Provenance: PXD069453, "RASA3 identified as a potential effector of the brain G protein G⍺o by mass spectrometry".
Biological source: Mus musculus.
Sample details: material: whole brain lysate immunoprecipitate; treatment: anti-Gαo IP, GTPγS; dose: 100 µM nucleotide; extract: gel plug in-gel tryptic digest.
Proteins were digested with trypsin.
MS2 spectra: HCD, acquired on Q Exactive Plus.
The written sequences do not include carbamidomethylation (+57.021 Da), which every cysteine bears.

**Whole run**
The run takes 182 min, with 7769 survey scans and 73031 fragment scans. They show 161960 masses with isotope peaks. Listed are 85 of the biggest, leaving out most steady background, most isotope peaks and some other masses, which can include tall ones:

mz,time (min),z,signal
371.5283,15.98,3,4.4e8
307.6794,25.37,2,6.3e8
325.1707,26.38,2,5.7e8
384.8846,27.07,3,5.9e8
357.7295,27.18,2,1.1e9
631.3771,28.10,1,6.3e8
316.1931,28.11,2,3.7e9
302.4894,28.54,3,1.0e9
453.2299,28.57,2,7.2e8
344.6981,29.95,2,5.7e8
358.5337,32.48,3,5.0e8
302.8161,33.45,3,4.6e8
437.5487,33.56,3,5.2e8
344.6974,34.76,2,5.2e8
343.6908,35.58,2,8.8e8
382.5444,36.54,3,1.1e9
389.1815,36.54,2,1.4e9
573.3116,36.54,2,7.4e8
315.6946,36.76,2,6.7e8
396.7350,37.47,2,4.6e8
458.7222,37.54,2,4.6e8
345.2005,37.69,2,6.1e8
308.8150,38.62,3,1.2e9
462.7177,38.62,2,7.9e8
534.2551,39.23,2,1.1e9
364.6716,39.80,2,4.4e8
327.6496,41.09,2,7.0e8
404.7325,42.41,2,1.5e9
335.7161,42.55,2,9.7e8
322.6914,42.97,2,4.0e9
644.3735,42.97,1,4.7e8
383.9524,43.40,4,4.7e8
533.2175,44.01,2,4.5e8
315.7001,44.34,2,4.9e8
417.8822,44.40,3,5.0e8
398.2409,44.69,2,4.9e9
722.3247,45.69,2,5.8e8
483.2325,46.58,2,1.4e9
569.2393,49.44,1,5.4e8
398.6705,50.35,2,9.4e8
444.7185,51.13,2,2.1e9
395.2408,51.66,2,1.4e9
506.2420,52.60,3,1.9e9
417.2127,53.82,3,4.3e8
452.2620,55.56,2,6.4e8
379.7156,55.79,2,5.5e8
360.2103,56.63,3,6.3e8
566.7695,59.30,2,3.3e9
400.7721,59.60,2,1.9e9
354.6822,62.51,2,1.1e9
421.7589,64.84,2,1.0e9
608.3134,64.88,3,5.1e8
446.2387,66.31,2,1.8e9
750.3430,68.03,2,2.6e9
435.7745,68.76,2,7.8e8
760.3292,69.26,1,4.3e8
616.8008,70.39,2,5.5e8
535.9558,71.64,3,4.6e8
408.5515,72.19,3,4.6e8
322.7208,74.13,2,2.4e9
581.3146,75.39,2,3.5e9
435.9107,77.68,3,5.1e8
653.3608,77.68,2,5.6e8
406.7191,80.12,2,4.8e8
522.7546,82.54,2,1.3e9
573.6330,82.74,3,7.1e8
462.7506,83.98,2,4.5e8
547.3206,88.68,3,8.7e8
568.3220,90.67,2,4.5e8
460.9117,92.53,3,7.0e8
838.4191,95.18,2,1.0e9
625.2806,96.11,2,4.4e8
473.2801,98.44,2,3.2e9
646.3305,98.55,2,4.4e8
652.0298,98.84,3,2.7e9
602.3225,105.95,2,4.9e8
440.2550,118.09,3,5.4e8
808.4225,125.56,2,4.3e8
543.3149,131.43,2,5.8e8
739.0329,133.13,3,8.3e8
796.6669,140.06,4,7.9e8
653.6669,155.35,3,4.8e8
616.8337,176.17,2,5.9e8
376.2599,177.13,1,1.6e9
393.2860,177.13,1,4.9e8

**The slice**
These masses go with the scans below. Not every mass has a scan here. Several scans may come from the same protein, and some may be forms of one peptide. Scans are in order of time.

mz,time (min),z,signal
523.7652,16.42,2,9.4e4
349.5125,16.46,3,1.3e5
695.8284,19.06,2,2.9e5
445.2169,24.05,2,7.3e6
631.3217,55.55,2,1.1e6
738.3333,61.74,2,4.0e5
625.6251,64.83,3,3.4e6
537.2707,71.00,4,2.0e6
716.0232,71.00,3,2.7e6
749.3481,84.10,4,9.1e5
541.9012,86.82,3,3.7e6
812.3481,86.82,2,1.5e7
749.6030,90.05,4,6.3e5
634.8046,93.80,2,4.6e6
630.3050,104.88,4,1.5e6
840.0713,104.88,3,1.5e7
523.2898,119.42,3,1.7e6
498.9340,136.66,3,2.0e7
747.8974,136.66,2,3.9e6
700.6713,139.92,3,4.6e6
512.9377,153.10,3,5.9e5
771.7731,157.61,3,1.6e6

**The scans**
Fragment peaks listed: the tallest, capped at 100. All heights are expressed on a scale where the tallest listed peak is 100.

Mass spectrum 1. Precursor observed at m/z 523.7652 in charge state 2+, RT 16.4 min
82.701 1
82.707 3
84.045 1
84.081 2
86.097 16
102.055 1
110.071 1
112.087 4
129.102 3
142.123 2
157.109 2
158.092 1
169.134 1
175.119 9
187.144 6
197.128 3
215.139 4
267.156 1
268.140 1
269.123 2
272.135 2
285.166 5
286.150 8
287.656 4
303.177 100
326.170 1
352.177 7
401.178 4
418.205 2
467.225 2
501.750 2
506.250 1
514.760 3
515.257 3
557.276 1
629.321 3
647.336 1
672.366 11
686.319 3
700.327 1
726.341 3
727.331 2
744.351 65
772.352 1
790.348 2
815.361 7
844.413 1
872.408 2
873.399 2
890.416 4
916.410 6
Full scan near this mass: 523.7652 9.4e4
Matched peaks:
m/z 175.119: y1 +R
m/z 303.177: y2 +Q
m/z 418.205: y3 +D
m/z 287.656: y4^2 +R
m/z 352.177: y5^2 +E
m/z 467.225: y7^2 +TE
m/z 215.139: b2 +LT
m/z 629.321: b5 +EER
m/z 744.351: b6 +D
m/z 872.408: b7 +Q
m/z 157.109: y1-H2O
m/z 158.092: y1-NH3
m/z 285.166: y2-H2O
m/z 286.150: y2-NH3
m/z 401.178: y3-NH3
m/z 557.276: y4-NH3
m/z 686.319: y5-NH3
m/z 815.361: y6-NH3
m/z 916.410: y7-NH3
m/z 197.128: b2-H2O
m/z 326.170: b3-H2O
m/z 726.341: b6-H2O
m/z 727.331: b6-NH3
m/z 187.144: a2
m/z 844.413: a7
m/z 514.760: precursor-H2O^2
m/z 272.135: internal RD
m/z 84.045: Imm-E-H2O
m/z 86.097: Imm-L/I
m/z 102.055: Imm-E
m/z 112.087: Imm-R-NH3
m/z 515.257: precursor-H2O^2 iso1
Putative IDs:
* LTEERDQR: very high

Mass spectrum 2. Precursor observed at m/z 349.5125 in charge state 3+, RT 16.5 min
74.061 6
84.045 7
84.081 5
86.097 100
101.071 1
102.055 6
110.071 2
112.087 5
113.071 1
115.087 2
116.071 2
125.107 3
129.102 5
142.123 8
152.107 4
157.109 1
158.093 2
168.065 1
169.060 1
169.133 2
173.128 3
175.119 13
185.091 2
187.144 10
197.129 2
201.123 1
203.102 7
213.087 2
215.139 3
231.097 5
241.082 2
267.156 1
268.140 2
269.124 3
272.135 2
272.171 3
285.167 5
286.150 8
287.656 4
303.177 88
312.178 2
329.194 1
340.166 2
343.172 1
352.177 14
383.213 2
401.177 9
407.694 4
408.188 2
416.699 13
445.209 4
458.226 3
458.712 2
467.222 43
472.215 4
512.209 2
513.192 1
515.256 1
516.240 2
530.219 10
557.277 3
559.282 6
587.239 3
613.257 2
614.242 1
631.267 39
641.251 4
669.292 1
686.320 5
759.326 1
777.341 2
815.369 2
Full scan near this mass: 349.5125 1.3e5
Same neutral mass as scan 1, at another charge and at about the same time. Recurring here: that scan's b2, y1, y2, y4^2, y5^2 and y7^2.
Matched peaks:
m/z 175.119: y1 +R
m/z 303.177: y2 +Q
m/z 287.656: y4^2 +RD
m/z 352.177: y5^2 +E
m/z 416.699: y6^2 +E
m/z 467.222: y7^2 +T
m/z 215.139: b2 +LT
m/z 157.109: y1-H2O
m/z 158.093: y1-NH3
m/z 285.167: y2-H2O
m/z 286.150: y2-NH3
m/z 401.177: y3-NH3
m/z 557.277: y4-NH3
m/z 686.320: y5-NH3
m/z 343.172: y5-H2O^2
m/z 815.369: y6-NH3
m/z 407.694: y6-H2O^2
m/z 408.188: y6-NH3^2
m/z 458.712: y7-NH3^2
m/z 197.129: b2-H2O
m/z 187.144: a2
m/z 203.102: internal TE-CO
m/z 213.087: internal TE-H2O
m/z 231.097: internal TE
m/z 272.135: internal RD
m/z 516.240: internal TEER
m/z 530.219: internal EERD
m/z 74.061: Imm-T
m/z 84.045: Imm-E-H2O
m/z 86.097: Imm-L/I
m/z 101.071: Imm-Q
m/z 102.055: Imm-E
m/z 112.087: Imm-R-NH3
Putative IDs:
* LTEERDQR: very high

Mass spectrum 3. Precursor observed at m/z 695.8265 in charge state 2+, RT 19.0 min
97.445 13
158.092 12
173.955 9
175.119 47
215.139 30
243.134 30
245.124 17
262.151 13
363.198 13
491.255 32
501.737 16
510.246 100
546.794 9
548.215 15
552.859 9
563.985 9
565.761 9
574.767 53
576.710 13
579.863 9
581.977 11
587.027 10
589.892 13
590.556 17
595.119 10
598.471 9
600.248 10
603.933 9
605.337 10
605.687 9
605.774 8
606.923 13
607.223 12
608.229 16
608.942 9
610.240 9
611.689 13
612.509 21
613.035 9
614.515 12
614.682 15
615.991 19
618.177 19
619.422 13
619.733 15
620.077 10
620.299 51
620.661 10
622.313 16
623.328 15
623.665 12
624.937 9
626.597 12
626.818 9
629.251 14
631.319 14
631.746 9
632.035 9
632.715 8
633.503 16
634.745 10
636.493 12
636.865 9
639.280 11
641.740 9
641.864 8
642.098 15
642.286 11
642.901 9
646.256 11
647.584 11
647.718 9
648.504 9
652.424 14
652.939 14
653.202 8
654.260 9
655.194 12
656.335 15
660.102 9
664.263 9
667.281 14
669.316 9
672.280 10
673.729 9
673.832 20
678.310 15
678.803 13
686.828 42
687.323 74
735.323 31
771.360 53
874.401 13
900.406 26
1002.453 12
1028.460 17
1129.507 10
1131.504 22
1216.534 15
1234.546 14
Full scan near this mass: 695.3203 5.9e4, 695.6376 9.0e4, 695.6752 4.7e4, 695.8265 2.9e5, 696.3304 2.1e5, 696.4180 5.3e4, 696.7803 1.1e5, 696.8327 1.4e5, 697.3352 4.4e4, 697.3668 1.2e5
Matched peaks:
m/z 175.119: y1 +R
m/z 262.151: y2 +S
m/z 363.198: y3 +T
m/z 491.255: y4 +Q
m/z 620.299: y5 +E
m/z 735.323: y6 +D
m/z 510.246: y8^2 +QR
m/z 574.767: y9^2 +E
m/z 639.280: y10^2 +E
m/z 243.134: b2 +LE
m/z 656.335: b5 +EQR
m/z 771.360: b6 +D
m/z 900.406: b7 +E
m/z 1028.460: b8 +Q
m/z 1129.507: b9 +T
m/z 1216.534: b10 +S
m/z 158.092: y1-NH3
m/z 245.124: y2-NH3
m/z 874.401: y7-NH3
m/z 1002.453: y8-NH3
m/z 501.737: y8-NH3^2
m/z 1131.504: y9-NH3
m/z 565.761: y9-H2O^2
m/z 215.139: a2
m/z 686.828: precursor-H2O^2
m/z 687.323: precursor-NH3^2
Putative IDs:
* LEEQRDEQTSR: high

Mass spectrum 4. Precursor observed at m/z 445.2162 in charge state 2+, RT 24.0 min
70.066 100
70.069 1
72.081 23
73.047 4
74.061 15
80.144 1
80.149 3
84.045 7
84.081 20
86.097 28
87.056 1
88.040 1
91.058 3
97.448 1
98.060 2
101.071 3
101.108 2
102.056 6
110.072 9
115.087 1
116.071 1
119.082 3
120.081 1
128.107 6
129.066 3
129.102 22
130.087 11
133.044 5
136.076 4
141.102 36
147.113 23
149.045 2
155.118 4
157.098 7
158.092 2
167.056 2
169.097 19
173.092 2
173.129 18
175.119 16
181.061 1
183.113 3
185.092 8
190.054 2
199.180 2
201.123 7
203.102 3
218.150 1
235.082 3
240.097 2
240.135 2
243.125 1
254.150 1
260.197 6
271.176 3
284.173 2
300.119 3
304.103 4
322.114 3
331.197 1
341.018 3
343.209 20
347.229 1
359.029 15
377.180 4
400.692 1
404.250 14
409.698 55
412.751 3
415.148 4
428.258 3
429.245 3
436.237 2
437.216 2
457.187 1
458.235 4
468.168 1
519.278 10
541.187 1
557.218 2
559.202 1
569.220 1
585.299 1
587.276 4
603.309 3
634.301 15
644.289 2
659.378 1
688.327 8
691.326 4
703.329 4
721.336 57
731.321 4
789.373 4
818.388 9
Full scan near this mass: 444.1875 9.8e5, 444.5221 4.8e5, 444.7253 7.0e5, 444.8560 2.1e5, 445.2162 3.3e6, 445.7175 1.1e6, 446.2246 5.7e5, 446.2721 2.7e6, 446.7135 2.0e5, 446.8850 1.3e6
Matched peaks:
m/z 147.113: y1 +K
m/z 260.197: y2 +L
m/z 347.229: y3 +S
m/z 404.250: y4 +G
m/z 519.278: y5 +D
m/z 634.301: y6 +D
m/z 721.336: y7 +S
m/z 818.388: y8 +P
m/z 409.698: y8^2
m/z 169.097: b2 +AP
m/z 129.102: y1-H2O
m/z 130.087: y1-NH3
m/z 703.329: y7-H2O
m/z 400.692: y8-H2O^2
m/z 468.168: b5-H2O
m/z 141.102: a2
m/z 157.098: internal PS-CO
m/z 173.129: internal SL-CO
m/z 183.113: internal SL-H2O
m/z 185.092: internal PS
m/z 201.123: internal SL
m/z 300.119: internal PSD
m/z 415.148: internal PSDD
m/z 559.202: internal PSDDGS
m/z 70.066: Imm-P
m/z 84.081: Imm-K-NH3
m/z 86.097: Imm-L/I
m/z 88.040: Imm-D
m/z 101.108: Imm-K
Putative IDs:
* APSDDGSLK: very high

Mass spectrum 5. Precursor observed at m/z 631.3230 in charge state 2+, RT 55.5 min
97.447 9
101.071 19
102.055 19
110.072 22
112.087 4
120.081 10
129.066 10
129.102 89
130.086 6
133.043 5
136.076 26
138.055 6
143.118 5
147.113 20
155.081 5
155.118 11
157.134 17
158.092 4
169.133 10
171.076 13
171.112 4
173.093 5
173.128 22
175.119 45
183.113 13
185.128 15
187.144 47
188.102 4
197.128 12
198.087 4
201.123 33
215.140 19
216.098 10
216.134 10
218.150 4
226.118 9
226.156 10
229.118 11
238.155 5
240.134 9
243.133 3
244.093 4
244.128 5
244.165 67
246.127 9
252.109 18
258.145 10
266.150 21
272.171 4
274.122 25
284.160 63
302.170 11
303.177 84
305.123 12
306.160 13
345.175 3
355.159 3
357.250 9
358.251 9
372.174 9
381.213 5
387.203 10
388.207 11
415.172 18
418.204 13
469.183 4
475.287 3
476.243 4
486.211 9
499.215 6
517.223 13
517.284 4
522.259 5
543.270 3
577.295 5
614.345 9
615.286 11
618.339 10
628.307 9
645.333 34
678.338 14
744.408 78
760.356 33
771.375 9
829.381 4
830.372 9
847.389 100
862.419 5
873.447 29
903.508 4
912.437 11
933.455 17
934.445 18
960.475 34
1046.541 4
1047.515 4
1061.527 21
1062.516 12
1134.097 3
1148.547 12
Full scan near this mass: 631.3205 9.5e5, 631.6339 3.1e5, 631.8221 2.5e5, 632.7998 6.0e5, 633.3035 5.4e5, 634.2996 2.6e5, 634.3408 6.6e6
Matched peaks:
m/z 175.119: y1 +R
m/z 303.177: y2 +Q
m/z 418.204: y3 +N(+0.98)
m/z 645.333: y5 +QV
m/z 760.356: y6 +D
m/z 847.389: y7 +S
m/z 960.475: y8 +L
m/z 1061.527: y9 +T
m/z 1148.547: y10 +S
m/z 201.123: b2 +LS
m/z 302.170: b3 +T
m/z 158.092: y1-NH3
m/z 628.307: y5-NH3
m/z 372.174: y6-NH3^2
m/z 829.381: y7-H2O
m/z 522.259: y9-H2O^2
m/z 183.113: b2-H2O
m/z 284.160: b3-H2O
m/z 173.128: a2
m/z 101.071: Imm-Q
m/z 112.087: Imm-R-NH3
Putative IDs:
* LSTLSDQVN(+0.98)QR: high

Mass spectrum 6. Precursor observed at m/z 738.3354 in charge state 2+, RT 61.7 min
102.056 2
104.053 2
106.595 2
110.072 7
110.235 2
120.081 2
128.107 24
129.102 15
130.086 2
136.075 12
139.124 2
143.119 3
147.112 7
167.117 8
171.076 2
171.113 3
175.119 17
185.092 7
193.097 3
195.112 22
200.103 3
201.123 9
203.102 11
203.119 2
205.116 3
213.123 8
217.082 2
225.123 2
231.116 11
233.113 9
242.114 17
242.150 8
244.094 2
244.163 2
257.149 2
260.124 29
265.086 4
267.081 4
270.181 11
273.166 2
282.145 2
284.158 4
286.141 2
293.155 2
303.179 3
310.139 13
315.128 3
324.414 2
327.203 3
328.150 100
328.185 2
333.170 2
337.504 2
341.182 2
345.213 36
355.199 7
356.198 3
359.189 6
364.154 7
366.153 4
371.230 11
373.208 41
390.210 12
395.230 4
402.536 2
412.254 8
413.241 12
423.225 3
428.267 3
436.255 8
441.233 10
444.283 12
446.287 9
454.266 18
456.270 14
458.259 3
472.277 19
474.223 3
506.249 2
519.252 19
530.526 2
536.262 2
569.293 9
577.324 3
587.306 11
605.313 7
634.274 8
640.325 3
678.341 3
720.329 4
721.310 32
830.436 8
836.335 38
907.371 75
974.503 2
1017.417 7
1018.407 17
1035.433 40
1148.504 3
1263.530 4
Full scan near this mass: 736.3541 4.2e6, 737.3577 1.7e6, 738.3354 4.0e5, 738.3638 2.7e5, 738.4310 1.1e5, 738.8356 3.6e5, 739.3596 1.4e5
Matched peaks:
m/z 175.119: y1 +R
m/z 303.179: y2 +Q
m/z 390.210: y3 +S
m/z 519.252: y4 +E
m/z 634.274: y5 +D
m/z 721.310: y6 +S
m/z 836.335: y7 +D
m/z 907.371: y8 +A
m/z 1035.433: y9 +Q
m/z 1148.504: y10 +L
m/z 1263.530: y11 +D
m/z 213.123: b2 +(+42.01)-LG
m/z 328.150: b3 +D
m/z 441.233: b4 +L
m/z 569.293: b5 +Q
m/z 640.325: b6 +A
m/z 1017.417: y9-H2O
m/z 1018.407: y9-NH3
m/z 195.112: b2-H2O
m/z 310.139: b3-H2O
m/z 423.225: b4-H2O
m/z 128.107: a1
m/z 413.241: a4
m/z 200.103: internal QA
m/z 217.082: internal ES
m/z 242.150: internal LQ
m/z 286.141: internal GDL
m/z 315.128: internal QAD
m/z 102.056: Imm-E
Putative IDs:
* (+42.01)-LGDLQADSDESQR: moderate

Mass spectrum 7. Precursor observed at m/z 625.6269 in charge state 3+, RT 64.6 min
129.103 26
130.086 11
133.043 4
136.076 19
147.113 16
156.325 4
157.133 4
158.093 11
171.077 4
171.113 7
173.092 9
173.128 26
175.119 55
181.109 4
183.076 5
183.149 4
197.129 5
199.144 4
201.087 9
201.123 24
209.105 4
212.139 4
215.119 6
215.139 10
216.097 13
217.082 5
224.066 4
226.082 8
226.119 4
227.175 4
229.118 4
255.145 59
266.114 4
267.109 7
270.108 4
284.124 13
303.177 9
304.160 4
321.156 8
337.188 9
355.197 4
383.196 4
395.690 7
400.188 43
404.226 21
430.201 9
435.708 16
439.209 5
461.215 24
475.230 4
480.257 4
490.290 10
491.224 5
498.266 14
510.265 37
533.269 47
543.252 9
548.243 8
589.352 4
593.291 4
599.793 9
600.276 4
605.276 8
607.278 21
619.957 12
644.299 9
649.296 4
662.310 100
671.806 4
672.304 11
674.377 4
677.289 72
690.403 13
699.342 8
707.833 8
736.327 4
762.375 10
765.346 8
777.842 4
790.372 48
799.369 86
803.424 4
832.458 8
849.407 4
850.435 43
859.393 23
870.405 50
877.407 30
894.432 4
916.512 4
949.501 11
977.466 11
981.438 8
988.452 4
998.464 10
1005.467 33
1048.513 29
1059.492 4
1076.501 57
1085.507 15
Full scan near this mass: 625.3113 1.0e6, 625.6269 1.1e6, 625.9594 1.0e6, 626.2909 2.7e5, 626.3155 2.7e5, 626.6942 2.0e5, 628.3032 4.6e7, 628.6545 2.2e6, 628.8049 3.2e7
Matched peaks:
m/z 175.119: y1 +R
m/z 303.177: y2 +Q
m/z 404.226: y3 +T
m/z 533.269: y4 +E
m/z 662.310: y5 +E
m/z 799.369: y6 +H
m/z 400.188: y6^2
m/z 870.405: y7 +A
m/z 435.708: y7^2
m/z 998.464: y8 +Q
m/z 1085.507: y9 +S
m/z 543.252: y9^2
m/z 599.793: y10^2 +L
m/z 707.833: y12^2 +SE
m/z 765.346: y13^2 +D
m/z 461.215: b3 +(+42.01)-RFD
m/z 548.243: b4 +S
m/z 677.289: b5 +E
m/z 790.372: b6 +L
m/z 395.690: b6^2
m/z 877.407: b7 +S
m/z 439.209: b7^2
m/z 1005.467: b8 +Q
m/z 1076.501: b9 +A
m/z 607.278: b10^2 +H
m/z 671.806: b11^2 +E
m/z 736.327: b12^2 +E
m/z 158.093: y1-NH3
m/z 644.299: y5-H2O
m/z 981.438: y8-NH3
m/z 491.224: y8-NH3^2
m/z 266.114: b4-NH3^2
m/z 859.393: b7-H2O
m/z 430.201: b7-H2O^2
m/z 777.842: b13-H2O^2
m/z 649.296: a5
m/z 762.375: a6
m/z 849.407: a7
m/z 977.466: a8
m/z 1048.513: a9
m/z 619.957: precursor-NH3^3
m/z 173.128: internal LS-CO
m/z 181.109: internal AH-CO
m/z 201.123: internal LS
m/z 209.105: internal AH
m/z 216.097: internal SQ
m/z 217.082: internal SE
m/z 267.109: internal HE
Putative IDs:
* (+42.01)-RFDSELSQAHEETQR: low

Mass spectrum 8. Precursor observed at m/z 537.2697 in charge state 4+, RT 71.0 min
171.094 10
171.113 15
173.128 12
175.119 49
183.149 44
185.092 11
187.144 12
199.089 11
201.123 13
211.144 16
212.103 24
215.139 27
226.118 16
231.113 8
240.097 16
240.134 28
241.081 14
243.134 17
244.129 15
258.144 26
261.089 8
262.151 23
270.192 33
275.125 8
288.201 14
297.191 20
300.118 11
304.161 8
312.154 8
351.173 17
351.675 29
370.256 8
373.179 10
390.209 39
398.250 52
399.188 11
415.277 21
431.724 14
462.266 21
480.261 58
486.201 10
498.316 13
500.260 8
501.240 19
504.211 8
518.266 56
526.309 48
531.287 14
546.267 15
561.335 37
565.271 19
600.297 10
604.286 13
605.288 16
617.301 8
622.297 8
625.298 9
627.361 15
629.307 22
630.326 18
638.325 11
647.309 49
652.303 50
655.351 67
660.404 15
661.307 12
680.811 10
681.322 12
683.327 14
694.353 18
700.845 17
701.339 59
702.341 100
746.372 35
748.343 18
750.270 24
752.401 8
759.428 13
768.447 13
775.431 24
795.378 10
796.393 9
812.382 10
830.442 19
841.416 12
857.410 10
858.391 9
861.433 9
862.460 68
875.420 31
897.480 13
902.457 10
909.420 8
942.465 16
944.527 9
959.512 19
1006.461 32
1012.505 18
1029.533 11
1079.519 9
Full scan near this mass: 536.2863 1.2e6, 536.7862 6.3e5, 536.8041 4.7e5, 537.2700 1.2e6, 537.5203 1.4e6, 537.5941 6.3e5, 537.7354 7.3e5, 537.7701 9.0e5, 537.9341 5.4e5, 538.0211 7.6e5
Matched peaks:
m/z 175.119: y1 +R
m/z 262.151: y2 +S
m/z 390.209: y3 +Q
m/z 518.266: y4 +Q
m/z 647.309: y5 +E
m/z 746.372: y6 +V
m/z 875.420: y7 +E
m/z 1006.461: y8 +M
m/z 625.298: y10^2 +DK
m/z 270.192: b2 +RL
m/z 398.250: b3 +Q
m/z 526.309: b4 +Q
m/z 655.351: b5 +E
m/z 897.480: b7 +LE
m/z 1012.505: b8 +D
m/z 700.845: b11^2 +KME
m/z 373.179: y3-NH3
m/z 500.260: y4-H2O
m/z 501.240: y4-NH3
m/z 857.410: y7-H2O
m/z 858.391: y7-NH3
m/z 680.811: y11-H2O^2
m/z 638.325: b5-NH3
m/z 370.256: a3
m/z 498.316: a4
m/z 627.361: a5
m/z 504.211: internal EDKM
Putative IDs:
* RLQQELEDKMEVEQQSR: very high

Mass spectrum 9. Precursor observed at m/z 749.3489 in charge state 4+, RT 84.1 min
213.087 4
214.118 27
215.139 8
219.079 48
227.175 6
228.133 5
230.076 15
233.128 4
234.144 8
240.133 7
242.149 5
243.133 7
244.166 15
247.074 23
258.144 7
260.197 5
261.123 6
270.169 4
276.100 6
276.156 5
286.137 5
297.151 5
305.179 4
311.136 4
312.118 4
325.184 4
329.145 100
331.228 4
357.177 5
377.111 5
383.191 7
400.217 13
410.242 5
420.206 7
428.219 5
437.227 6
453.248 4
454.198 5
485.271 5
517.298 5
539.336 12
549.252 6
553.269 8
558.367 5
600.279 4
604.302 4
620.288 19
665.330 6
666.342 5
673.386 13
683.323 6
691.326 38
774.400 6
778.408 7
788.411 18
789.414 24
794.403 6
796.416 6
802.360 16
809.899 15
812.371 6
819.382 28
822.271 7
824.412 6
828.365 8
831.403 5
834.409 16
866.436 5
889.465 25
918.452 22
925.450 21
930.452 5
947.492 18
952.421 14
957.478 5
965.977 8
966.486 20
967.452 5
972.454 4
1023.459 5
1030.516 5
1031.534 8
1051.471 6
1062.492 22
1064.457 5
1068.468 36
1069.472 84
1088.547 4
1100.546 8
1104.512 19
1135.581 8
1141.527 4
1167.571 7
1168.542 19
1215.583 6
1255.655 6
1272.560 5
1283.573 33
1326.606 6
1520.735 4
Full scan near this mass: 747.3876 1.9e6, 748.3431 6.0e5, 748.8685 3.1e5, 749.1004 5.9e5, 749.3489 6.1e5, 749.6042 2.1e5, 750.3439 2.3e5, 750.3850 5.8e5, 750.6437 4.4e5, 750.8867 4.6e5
Matched peaks:
m/z 276.156: y2 +EK
m/z 517.298: y4 +LQ
m/z 774.400: y6 +QE
m/z 1031.534: y8 +EK
m/z 809.899: y13^2
m/z 866.436: y14^2 +I
m/z 965.977: y16^2 +AQ
m/z 247.074: b2 +DM
m/z 822.271: b7
m/z 258.144: y2-H2O
m/z 1255.655: y10-H2O
m/z 957.478: y16-NH3^2
m/z 1135.581: y19-NH3^2
m/z 219.079: a2
m/z 966.486: y16^2 iso1
Putative IDs:
* DMAQM(+15.99)NDLQAQIEESNKEKQELQEK at M+1: very low
* DMAQM(+15.99)NDLQAQ(+0.98)IEESNKEKQELQEK: very low
* DMAQM(+15.99)NDLQ(+0.98)AQIEESNKEKQELQEK: very low

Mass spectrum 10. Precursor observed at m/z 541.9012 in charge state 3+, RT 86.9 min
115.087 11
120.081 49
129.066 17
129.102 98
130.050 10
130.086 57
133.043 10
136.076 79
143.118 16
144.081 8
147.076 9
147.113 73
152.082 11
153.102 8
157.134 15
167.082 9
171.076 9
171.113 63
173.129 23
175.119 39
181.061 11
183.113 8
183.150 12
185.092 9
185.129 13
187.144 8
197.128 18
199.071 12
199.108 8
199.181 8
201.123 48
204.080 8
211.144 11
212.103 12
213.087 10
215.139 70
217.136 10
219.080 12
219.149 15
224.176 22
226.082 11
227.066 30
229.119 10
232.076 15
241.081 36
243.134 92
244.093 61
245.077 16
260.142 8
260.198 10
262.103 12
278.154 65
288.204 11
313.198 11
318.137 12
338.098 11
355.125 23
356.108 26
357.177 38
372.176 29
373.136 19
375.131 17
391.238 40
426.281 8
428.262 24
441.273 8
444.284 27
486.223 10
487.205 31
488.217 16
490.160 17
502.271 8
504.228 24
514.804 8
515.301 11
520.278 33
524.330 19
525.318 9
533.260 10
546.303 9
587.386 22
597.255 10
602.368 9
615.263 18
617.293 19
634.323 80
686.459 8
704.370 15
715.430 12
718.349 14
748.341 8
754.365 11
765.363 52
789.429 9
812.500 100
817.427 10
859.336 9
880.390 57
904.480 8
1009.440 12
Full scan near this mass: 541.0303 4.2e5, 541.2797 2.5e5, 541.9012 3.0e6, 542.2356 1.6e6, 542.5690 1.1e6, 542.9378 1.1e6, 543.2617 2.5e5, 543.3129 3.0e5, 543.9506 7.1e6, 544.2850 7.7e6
Matched peaks:
m/z 147.113: y1 +K
m/z 278.154: y2 +M
m/z 391.238: y3 +L
m/z 520.278: y4 +E
m/z 634.323: y5 +N
m/z 765.363: y6 +M
m/z 880.390: y7 +D
m/z 1009.440: y8 +E
m/z 243.134: b2 +LE
m/z 372.176: b3 +E
m/z 487.205: b4 +D
m/z 615.263: b5 +Q
m/z 859.336: b7 +ED
m/z 129.102: y1-H2O
m/z 130.086: y1-NH3
m/z 260.142: y2-H2O
m/z 502.271: y4-H2O
m/z 617.293: y5-NH3
m/z 748.341: y6-NH3
m/z 597.255: b5-H2O
m/z 215.139: a2
m/z 355.125: internal EDQ-H2O
m/z 357.177: internal NEL
m/z 373.136: internal EDQ
m/z 375.131: internal MNE
m/z 488.217: internal MNEL
m/z 490.160: internal EDMN
Putative IDs:
* LEEDQEDMNELMK: very high

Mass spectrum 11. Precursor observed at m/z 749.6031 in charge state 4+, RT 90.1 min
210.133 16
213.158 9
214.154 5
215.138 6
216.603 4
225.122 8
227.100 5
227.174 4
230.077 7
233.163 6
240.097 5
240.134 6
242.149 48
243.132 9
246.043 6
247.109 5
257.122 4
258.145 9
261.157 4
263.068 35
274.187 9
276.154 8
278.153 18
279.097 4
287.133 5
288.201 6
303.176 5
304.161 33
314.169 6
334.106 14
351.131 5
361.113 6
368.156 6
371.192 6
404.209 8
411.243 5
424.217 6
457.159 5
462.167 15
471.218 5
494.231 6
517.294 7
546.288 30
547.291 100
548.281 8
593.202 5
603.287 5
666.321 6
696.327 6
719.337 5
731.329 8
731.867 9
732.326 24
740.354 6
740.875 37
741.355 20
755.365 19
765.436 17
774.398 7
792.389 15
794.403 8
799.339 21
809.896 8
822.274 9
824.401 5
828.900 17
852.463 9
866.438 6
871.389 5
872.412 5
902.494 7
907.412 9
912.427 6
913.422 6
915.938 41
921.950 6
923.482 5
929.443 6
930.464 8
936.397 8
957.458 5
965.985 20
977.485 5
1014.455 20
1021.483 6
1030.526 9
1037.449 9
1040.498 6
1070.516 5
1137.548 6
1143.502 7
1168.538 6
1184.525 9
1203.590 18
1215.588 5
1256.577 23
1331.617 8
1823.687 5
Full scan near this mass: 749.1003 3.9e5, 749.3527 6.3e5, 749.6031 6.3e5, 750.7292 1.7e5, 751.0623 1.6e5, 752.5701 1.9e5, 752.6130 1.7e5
Matched peaks:
m/z 276.154: y2 +EK
m/z 404.209: y3 +Q
m/z 517.294: y4 +L
m/z 774.398: y6 +QE
m/z 902.494: y7 +K
m/z 809.896: y13^2
m/z 866.438: y14^2 +I
m/z 930.464: y15^2 +Q
m/z 965.985: y16^2 +A
m/z 263.068: b2 +DM(+15.99)
m/z 334.106: b3 +A
m/z 462.167: b4 +Q
m/z 593.202: b5 +M
m/z 822.274: b7 +ND
m/z 258.145: y2-H2O
m/z 921.950: y15-NH3^2
m/z 1037.449: b18-H2O^2
Putative IDs:
* DM(+15.99)AQMNDLQAQIEESNKEKQELQEK at M+2: very high

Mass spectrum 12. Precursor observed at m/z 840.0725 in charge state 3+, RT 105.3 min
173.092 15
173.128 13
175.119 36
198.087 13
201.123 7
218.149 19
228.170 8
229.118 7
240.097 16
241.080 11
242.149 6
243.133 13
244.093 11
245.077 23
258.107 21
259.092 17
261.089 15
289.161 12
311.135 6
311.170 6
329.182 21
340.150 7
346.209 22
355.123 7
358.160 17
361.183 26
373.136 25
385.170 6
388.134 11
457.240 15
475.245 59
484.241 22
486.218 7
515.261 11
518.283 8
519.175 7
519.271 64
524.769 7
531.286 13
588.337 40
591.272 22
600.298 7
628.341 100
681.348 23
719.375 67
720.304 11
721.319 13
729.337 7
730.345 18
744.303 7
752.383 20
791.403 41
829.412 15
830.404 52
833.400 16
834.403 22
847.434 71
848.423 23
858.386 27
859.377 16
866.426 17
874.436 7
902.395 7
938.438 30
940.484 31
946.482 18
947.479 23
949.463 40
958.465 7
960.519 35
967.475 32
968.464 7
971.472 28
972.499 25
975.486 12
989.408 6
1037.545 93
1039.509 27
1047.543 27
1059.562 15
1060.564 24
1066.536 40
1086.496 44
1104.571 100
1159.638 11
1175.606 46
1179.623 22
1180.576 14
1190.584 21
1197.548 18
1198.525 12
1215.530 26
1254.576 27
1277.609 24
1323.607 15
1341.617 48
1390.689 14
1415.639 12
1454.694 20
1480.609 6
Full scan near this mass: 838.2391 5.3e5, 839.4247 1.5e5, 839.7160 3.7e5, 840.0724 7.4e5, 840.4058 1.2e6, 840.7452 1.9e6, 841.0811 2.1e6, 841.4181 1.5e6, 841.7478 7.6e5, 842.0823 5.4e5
Matched peaks:
m/z 218.149: y2 +AK
m/z 346.209: y3 +Q
m/z 475.245: y4 +E
m/z 588.337: y5 +L
m/z 719.375: y6 +M
m/z 847.434: y7 +Q
m/z 960.519: y8 +I
m/z 1047.543: y9 +S
m/z 1104.571: y10 +G
m/z 1175.606: y11 +A
m/z 228.170: b2 +VK
m/z 600.298: b5 +DQE
m/z 729.337: b6 +E
m/z 858.386: b7 +E
m/z 971.472: b8 +L
m/z 1086.496: b9 +D
m/z 1215.530: b10 +E
m/z 201.123: y2-NH3
m/z 329.182: y3-NH3
m/z 457.240: y4-H2O
m/z 830.404: y7-NH3
m/z 834.403: precursor-NH3^3
m/z 340.150: internal ELD-H2O
m/z 355.123: internal DQE-H2O
m/z 358.160: internal ELD
m/z 373.136: internal DQE
m/z 388.134: internal EEE
m/z 486.218: internal LDEQ
Putative IDs:
* VKDQEEELDEQAGSIQMLEQAK: very high
Another precursor seems to contribute: MEEEVLLLEDQNSK/2 at m/z 838.91, with b2 261.089, b4 519.175, y5 591.272, y7 833.400, y8 946.482, y9 1059.562

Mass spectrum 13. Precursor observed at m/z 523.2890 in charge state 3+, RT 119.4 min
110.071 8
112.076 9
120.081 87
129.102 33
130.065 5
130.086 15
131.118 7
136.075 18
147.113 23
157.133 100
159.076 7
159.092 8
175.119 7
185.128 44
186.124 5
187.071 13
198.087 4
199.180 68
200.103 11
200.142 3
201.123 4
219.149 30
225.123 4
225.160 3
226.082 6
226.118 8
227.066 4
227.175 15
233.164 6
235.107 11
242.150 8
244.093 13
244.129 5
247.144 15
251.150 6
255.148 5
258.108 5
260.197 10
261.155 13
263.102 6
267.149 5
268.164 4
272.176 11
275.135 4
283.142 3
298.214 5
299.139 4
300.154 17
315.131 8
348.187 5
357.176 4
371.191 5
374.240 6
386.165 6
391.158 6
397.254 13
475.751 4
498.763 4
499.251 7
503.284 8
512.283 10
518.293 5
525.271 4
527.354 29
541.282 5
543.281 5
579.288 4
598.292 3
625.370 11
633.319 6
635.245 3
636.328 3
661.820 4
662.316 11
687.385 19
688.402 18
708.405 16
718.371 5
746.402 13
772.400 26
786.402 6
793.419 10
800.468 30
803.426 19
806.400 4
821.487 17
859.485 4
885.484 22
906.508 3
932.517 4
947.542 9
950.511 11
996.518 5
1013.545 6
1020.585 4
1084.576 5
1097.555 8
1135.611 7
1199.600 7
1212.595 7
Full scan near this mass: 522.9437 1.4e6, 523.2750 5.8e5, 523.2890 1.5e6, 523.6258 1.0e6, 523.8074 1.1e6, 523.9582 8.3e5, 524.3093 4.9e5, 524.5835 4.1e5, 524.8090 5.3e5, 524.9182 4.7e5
Matched peaks:
m/z 147.113: y1 +K
m/z 260.197: y2 +L
m/z 397.254: y3 +H
m/z 512.283: y4 +D
m/z 625.370: y5 +L
m/z 772.400: y6 +M(+15.99)
m/z 885.484: y7 +I
m/z 1013.545: y8 +Q
m/z 1084.576: y9 +A
m/z 1199.600: y10 +D
m/z 185.128: b2 +AL
m/z 298.214: b3 +L
m/z 129.102: y1-H2O
m/z 130.086: y1-NH3
m/z 708.405: y6-CH4SO
m/z 821.487: y7-CH4SO
m/z 996.518: y8-NH3
m/z 498.763: y8-NH3^2
m/z 1020.585: y9-CH4SO
m/z 1135.611: y10-CH4SO
m/z 157.133: a2
m/z 258.108: internal ADA
m/z 300.154: internal LAD
m/z 315.131: internal DAQ
m/z 371.191: internal LADA
m/z 386.165: internal ADAQ
m/z 110.071: Imm-H
Putative IDs:
* ALLADAQIM(+15.99)LDHLK: very high
Another precursor seems to contribute: VFLCPGLLK/2 at m/z 523.81, with b2 247.144, y5 527.354, y6 687.385, y7 800.468, y8 947.542

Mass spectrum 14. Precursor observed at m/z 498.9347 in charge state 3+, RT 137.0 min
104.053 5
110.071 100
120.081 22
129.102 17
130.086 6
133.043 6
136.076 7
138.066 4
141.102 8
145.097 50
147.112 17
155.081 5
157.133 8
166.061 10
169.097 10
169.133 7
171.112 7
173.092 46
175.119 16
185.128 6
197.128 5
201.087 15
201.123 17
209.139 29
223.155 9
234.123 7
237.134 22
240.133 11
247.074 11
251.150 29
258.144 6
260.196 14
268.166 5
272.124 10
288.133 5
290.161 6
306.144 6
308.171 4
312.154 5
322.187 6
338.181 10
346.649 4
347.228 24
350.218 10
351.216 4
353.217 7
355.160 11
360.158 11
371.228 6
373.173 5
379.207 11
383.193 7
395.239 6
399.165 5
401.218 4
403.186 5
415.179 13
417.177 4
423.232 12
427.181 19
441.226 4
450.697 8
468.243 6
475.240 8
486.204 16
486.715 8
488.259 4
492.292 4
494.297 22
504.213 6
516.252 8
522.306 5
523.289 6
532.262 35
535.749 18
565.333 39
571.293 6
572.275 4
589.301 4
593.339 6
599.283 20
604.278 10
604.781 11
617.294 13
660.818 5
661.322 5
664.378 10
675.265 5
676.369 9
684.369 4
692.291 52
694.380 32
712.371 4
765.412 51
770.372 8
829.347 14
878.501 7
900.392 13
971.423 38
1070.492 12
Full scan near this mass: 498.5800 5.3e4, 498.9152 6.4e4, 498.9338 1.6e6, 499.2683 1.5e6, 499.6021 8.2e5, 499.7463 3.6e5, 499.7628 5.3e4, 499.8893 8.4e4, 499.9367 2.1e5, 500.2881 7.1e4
Matched peaks:
m/z 147.112: y1 +K
m/z 260.196: y2 +L
m/z 347.228: y3 +S
m/z 494.297: y4 +F
m/z 565.333: y5 +A
m/z 694.380: y6 +E
m/z 765.412: y7 +A
m/z 878.501: y8 +L
m/z 258.144: b2 +EK
m/z 373.173: b3 +D
m/z 504.213: b4 +M
m/z 617.294: b5 +L
m/z 401.218: b7^2 +LA
m/z 129.102: y1-H2O
m/z 130.086: y1-NH3
m/z 676.369: y6-H2O
m/z 240.133: b2-H2O
m/z 355.160: b3-H2O
m/z 486.204: b4-H2O
m/z 599.283: b5-H2O
m/z 712.371: b6-H2O
m/z 589.301: a5
m/z 272.124: internal AEA
m/z 288.133: internal AFS-H2O
m/z 306.144: internal AFS
m/z 360.158: internal DML
m/z 104.053: Imm-M
m/z 120.081: Imm-F
Putative IDs:
* EKDMLLAEAFSLK: very high

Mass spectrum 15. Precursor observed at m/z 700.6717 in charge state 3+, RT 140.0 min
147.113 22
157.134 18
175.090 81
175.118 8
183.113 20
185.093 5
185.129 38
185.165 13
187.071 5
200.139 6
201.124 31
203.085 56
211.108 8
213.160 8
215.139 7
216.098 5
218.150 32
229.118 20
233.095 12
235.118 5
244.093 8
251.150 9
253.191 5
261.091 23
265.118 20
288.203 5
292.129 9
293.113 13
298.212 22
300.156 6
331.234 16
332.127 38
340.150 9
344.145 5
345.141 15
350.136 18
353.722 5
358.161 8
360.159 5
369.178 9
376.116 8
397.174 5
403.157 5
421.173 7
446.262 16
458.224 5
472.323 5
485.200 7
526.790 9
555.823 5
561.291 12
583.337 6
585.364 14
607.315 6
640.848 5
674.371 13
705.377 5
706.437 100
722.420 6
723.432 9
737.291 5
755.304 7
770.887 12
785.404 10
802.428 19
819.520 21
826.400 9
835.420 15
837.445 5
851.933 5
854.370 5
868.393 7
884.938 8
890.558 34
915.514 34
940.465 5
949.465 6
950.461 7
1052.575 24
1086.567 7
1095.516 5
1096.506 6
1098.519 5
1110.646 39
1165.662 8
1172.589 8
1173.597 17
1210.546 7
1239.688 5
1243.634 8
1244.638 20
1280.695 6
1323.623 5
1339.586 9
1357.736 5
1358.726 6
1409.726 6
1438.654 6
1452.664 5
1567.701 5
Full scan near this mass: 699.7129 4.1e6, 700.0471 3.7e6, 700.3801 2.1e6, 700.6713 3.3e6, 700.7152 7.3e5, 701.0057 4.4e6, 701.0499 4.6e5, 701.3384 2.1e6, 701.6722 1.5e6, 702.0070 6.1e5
Matched peaks:
m/z 147.113: y1 +K
m/z 218.150: y2 +A
m/z 331.234: y3 +I
m/z 446.262: y4 +D
m/z 561.291: y5 +D
m/z 674.371: y6 +I
m/z 802.428: y7 +Q
m/z 915.514: y8 +L
m/z 1052.575: y9 +H
m/z 526.790: y9^2
m/z 1165.662: y10 +L
m/z 583.337: y10^2
m/z 1280.695: y11 +D
m/z 640.848: y11^2
m/z 1409.726: y12 +E
m/z 770.887: y13^2 +M
m/z 884.938: y15^2 +VE
m/z 949.465: y16^2 +E
m/z 203.085: b2 +AM
m/z 332.127: b3 +E
m/z 200.139: y2-H2O
m/z 201.124: y2-NH3
m/z 785.404: y7-NH3
m/z 826.400: y14-H2O^2
m/z 940.465: y16-H2O^2
m/z 175.090: a2
m/z 300.156: internal DIA
m/z 340.150: internal EVE-H2O
m/z 344.145: internal IDD
m/z 358.161: internal EVE
m/z 360.159: internal MEV
m/z 376.116: internal MED
Putative IDs:
* AMEVEMEDLHLQIDDIAK: very high

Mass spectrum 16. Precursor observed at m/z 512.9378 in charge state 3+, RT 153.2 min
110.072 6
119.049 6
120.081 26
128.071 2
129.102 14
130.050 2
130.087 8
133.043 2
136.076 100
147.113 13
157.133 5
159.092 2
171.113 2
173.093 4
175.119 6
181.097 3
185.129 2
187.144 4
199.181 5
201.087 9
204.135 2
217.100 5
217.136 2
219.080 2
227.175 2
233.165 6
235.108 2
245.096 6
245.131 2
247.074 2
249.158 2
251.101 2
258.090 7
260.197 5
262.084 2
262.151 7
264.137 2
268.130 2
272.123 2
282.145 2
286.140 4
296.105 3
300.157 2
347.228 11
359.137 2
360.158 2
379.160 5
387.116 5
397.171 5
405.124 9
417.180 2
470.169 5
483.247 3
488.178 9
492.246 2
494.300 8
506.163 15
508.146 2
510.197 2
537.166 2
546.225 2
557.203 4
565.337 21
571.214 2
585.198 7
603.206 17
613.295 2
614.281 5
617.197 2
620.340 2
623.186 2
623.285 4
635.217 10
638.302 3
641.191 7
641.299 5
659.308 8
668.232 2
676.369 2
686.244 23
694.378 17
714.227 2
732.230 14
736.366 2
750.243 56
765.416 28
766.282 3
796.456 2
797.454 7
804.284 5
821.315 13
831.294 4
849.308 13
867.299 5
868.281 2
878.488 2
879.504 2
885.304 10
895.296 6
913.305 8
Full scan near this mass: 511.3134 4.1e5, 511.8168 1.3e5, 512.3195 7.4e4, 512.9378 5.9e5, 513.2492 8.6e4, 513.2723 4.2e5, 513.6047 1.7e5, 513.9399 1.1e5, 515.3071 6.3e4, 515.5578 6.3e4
Compared with scan 14, this peptide measures about 42.01 Da heavier. Shared peaks include scan 14's y1, y2, y3, y4, y5, y6, y7 and y8. Moved by the same mass: that scan's b2 to 300.157, b4 to 546.225, b5 to 659.308.
Matched peaks:
m/z 147.113: y1 +K
m/z 260.197: y2 +L
m/z 347.228: y3 +S
m/z 494.300: y4 +F
m/z 565.337: y5 +A
m/z 694.378: y6 +E
m/z 765.416: y7 +A
m/z 878.488: y8 +L
m/z 300.157: b2 +(+42.01)-EK
m/z 546.225: b4 +DM
m/z 659.308: b5 +L
m/z 129.102: y1-H2O
m/z 130.087: y1-NH3
m/z 676.369: y6-H2O
m/z 282.145: b2-H2O
m/z 397.171: b3-H2O
m/z 641.299: b5-H2O
m/z 272.123: internal AEA
m/z 360.158: internal DML
m/z 120.081: Imm-F
Putative IDs:
* (+42.01)-EKDMLLAEAFSLK: moderate
* EK(+42.01)DMLLAEAFSLK: very low

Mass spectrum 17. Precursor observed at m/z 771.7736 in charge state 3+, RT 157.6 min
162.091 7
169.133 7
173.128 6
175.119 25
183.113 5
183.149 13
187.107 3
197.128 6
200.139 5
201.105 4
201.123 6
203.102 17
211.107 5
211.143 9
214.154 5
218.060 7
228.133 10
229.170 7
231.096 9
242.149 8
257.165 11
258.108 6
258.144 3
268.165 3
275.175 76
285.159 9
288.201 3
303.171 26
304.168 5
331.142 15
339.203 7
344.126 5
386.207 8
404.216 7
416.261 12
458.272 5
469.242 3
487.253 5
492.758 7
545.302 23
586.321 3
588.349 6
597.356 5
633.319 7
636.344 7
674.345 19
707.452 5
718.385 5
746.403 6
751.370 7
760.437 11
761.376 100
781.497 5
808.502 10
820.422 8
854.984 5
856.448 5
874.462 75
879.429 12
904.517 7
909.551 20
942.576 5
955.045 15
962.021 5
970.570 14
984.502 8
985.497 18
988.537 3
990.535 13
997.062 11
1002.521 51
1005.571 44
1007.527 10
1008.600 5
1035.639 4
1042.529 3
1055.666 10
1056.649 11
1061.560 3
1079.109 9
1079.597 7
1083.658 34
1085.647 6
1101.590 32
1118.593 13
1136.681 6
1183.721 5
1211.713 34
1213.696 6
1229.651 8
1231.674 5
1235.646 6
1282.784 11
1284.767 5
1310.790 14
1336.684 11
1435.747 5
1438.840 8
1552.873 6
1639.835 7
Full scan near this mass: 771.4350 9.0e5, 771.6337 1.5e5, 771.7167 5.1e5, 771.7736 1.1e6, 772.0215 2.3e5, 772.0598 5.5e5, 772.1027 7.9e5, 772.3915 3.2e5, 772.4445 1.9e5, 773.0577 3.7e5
Matched peaks:
m/z 175.119: y1 +R
m/z 288.201: y2 +I
m/z 416.261: y3 +Q
m/z 545.302: y4 +E
m/z 674.345: y5 +E
m/z 761.376: y6 +S
m/z 874.462: y7 +L
m/z 1002.521: y8 +Q
m/z 1101.590: y9 +V
m/z 1229.651: y10 +Q
m/z 1552.873: y13 +PLI
m/z 854.984: y14^2 +R
m/z 904.517: y15^2 +V
m/z 955.045: y16^2 +T
m/z 1005.571: y17^2 +T
m/z 1079.109: y18^2 +F
m/z 304.168: b2 +(+43.01)-LF
m/z 856.448: y7-H2O
m/z 984.502: y8-H2O
m/z 985.497: y8-NH3
m/z 492.758: y8-H2O^2
m/z 997.062: y17-NH3^2
m/z 173.128: internal TV-CO
m/z 183.113: internal TV-H2O
m/z 183.149: internal PL-CO
m/z 200.139: internal QV-CO
m/z 201.123: internal TV
m/z 203.102: internal TT
m/z 211.143: internal PL
m/z 214.154: internal IQ-CO
m/z 228.133: internal QV
m/z 242.149: internal IQ
m/z 258.108: internal EQ
m/z 458.272: internal TTVR
Putative IDs:
* (+43.01)-LFTTVRPLIQVQLSEEQIR: high

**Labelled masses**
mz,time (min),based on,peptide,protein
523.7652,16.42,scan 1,LTEERDQR,Myo18a
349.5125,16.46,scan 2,LTEERDQR,Myo18a
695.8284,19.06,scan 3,LEEQRDEQTSR,Myo18a
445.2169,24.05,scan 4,APSDDGSLK,Myo18a
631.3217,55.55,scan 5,LSTLSDQVN(+0.98)QR,Myo18a
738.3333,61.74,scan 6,(+42.01)-LGDLQADSDESQR (uncertain),"Myo18a, if the peptide is right"
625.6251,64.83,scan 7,(+42.01)-RFDSELSQAHEETQR (uncertain),"Myo18a, if the peptide is right"
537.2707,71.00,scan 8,RLQQELEDKMEVEQQSR,Myo18a
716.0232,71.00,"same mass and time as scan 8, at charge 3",RLQQELEDKMEVEQQSR,Myo18a
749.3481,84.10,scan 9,DMAQM(+15.99)NDLQAQIEESNKEKQELQEK at M+1 (uncertain),Myo18a
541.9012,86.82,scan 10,LEEDQEDMNELMK,Myo18a
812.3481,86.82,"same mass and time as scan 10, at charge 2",LEEDQEDMNELMK,Myo18a
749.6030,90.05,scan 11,DM(+15.99)AQMNDLQAQIEESNKEKQELQEK at M+2,Myo18a
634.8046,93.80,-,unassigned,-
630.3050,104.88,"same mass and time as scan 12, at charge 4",VKDQEEELDEQAGSIQMLEQAK,Myo18a
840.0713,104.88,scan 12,VKDQEEELDEQAGSIQMLEQAK,Myo18a
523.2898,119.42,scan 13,ALLADAQIM(+15.99)LDHLK,Myo18a
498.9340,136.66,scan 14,EKDMLLAEAFSLK,Myo18a
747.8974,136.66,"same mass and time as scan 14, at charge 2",EKDMLLAEAFSLK,Myo18a
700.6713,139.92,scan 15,AMEVEMEDLHLQIDDIAK,Myo18a
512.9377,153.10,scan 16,(+42.01)-EKDMLLAEAFSLK (site uncertain),Myo18a
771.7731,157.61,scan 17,(+43.01)-LFTTVRPLIQVQLSEEQIR,Myo18a

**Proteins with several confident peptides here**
- Scans 1, 2, 3, 4, 5, 8, 9, 10, 11, 12, 13, 14, 15, 16 and 17: 12 peptides of Unconventional myosin-XVIIIa (Myo18a, Q9JMH9). These scans cover residues 1176-1186, 1235-1253, 1384-1400, 1483-1495, 1547-1568, 1632-1642, 1659-1672, 1704-1721, 1744-1756, 1768-1792, 1851-1858 and 1992-2000 of its 2050 residues. Scans 6 and 7 may belong here too.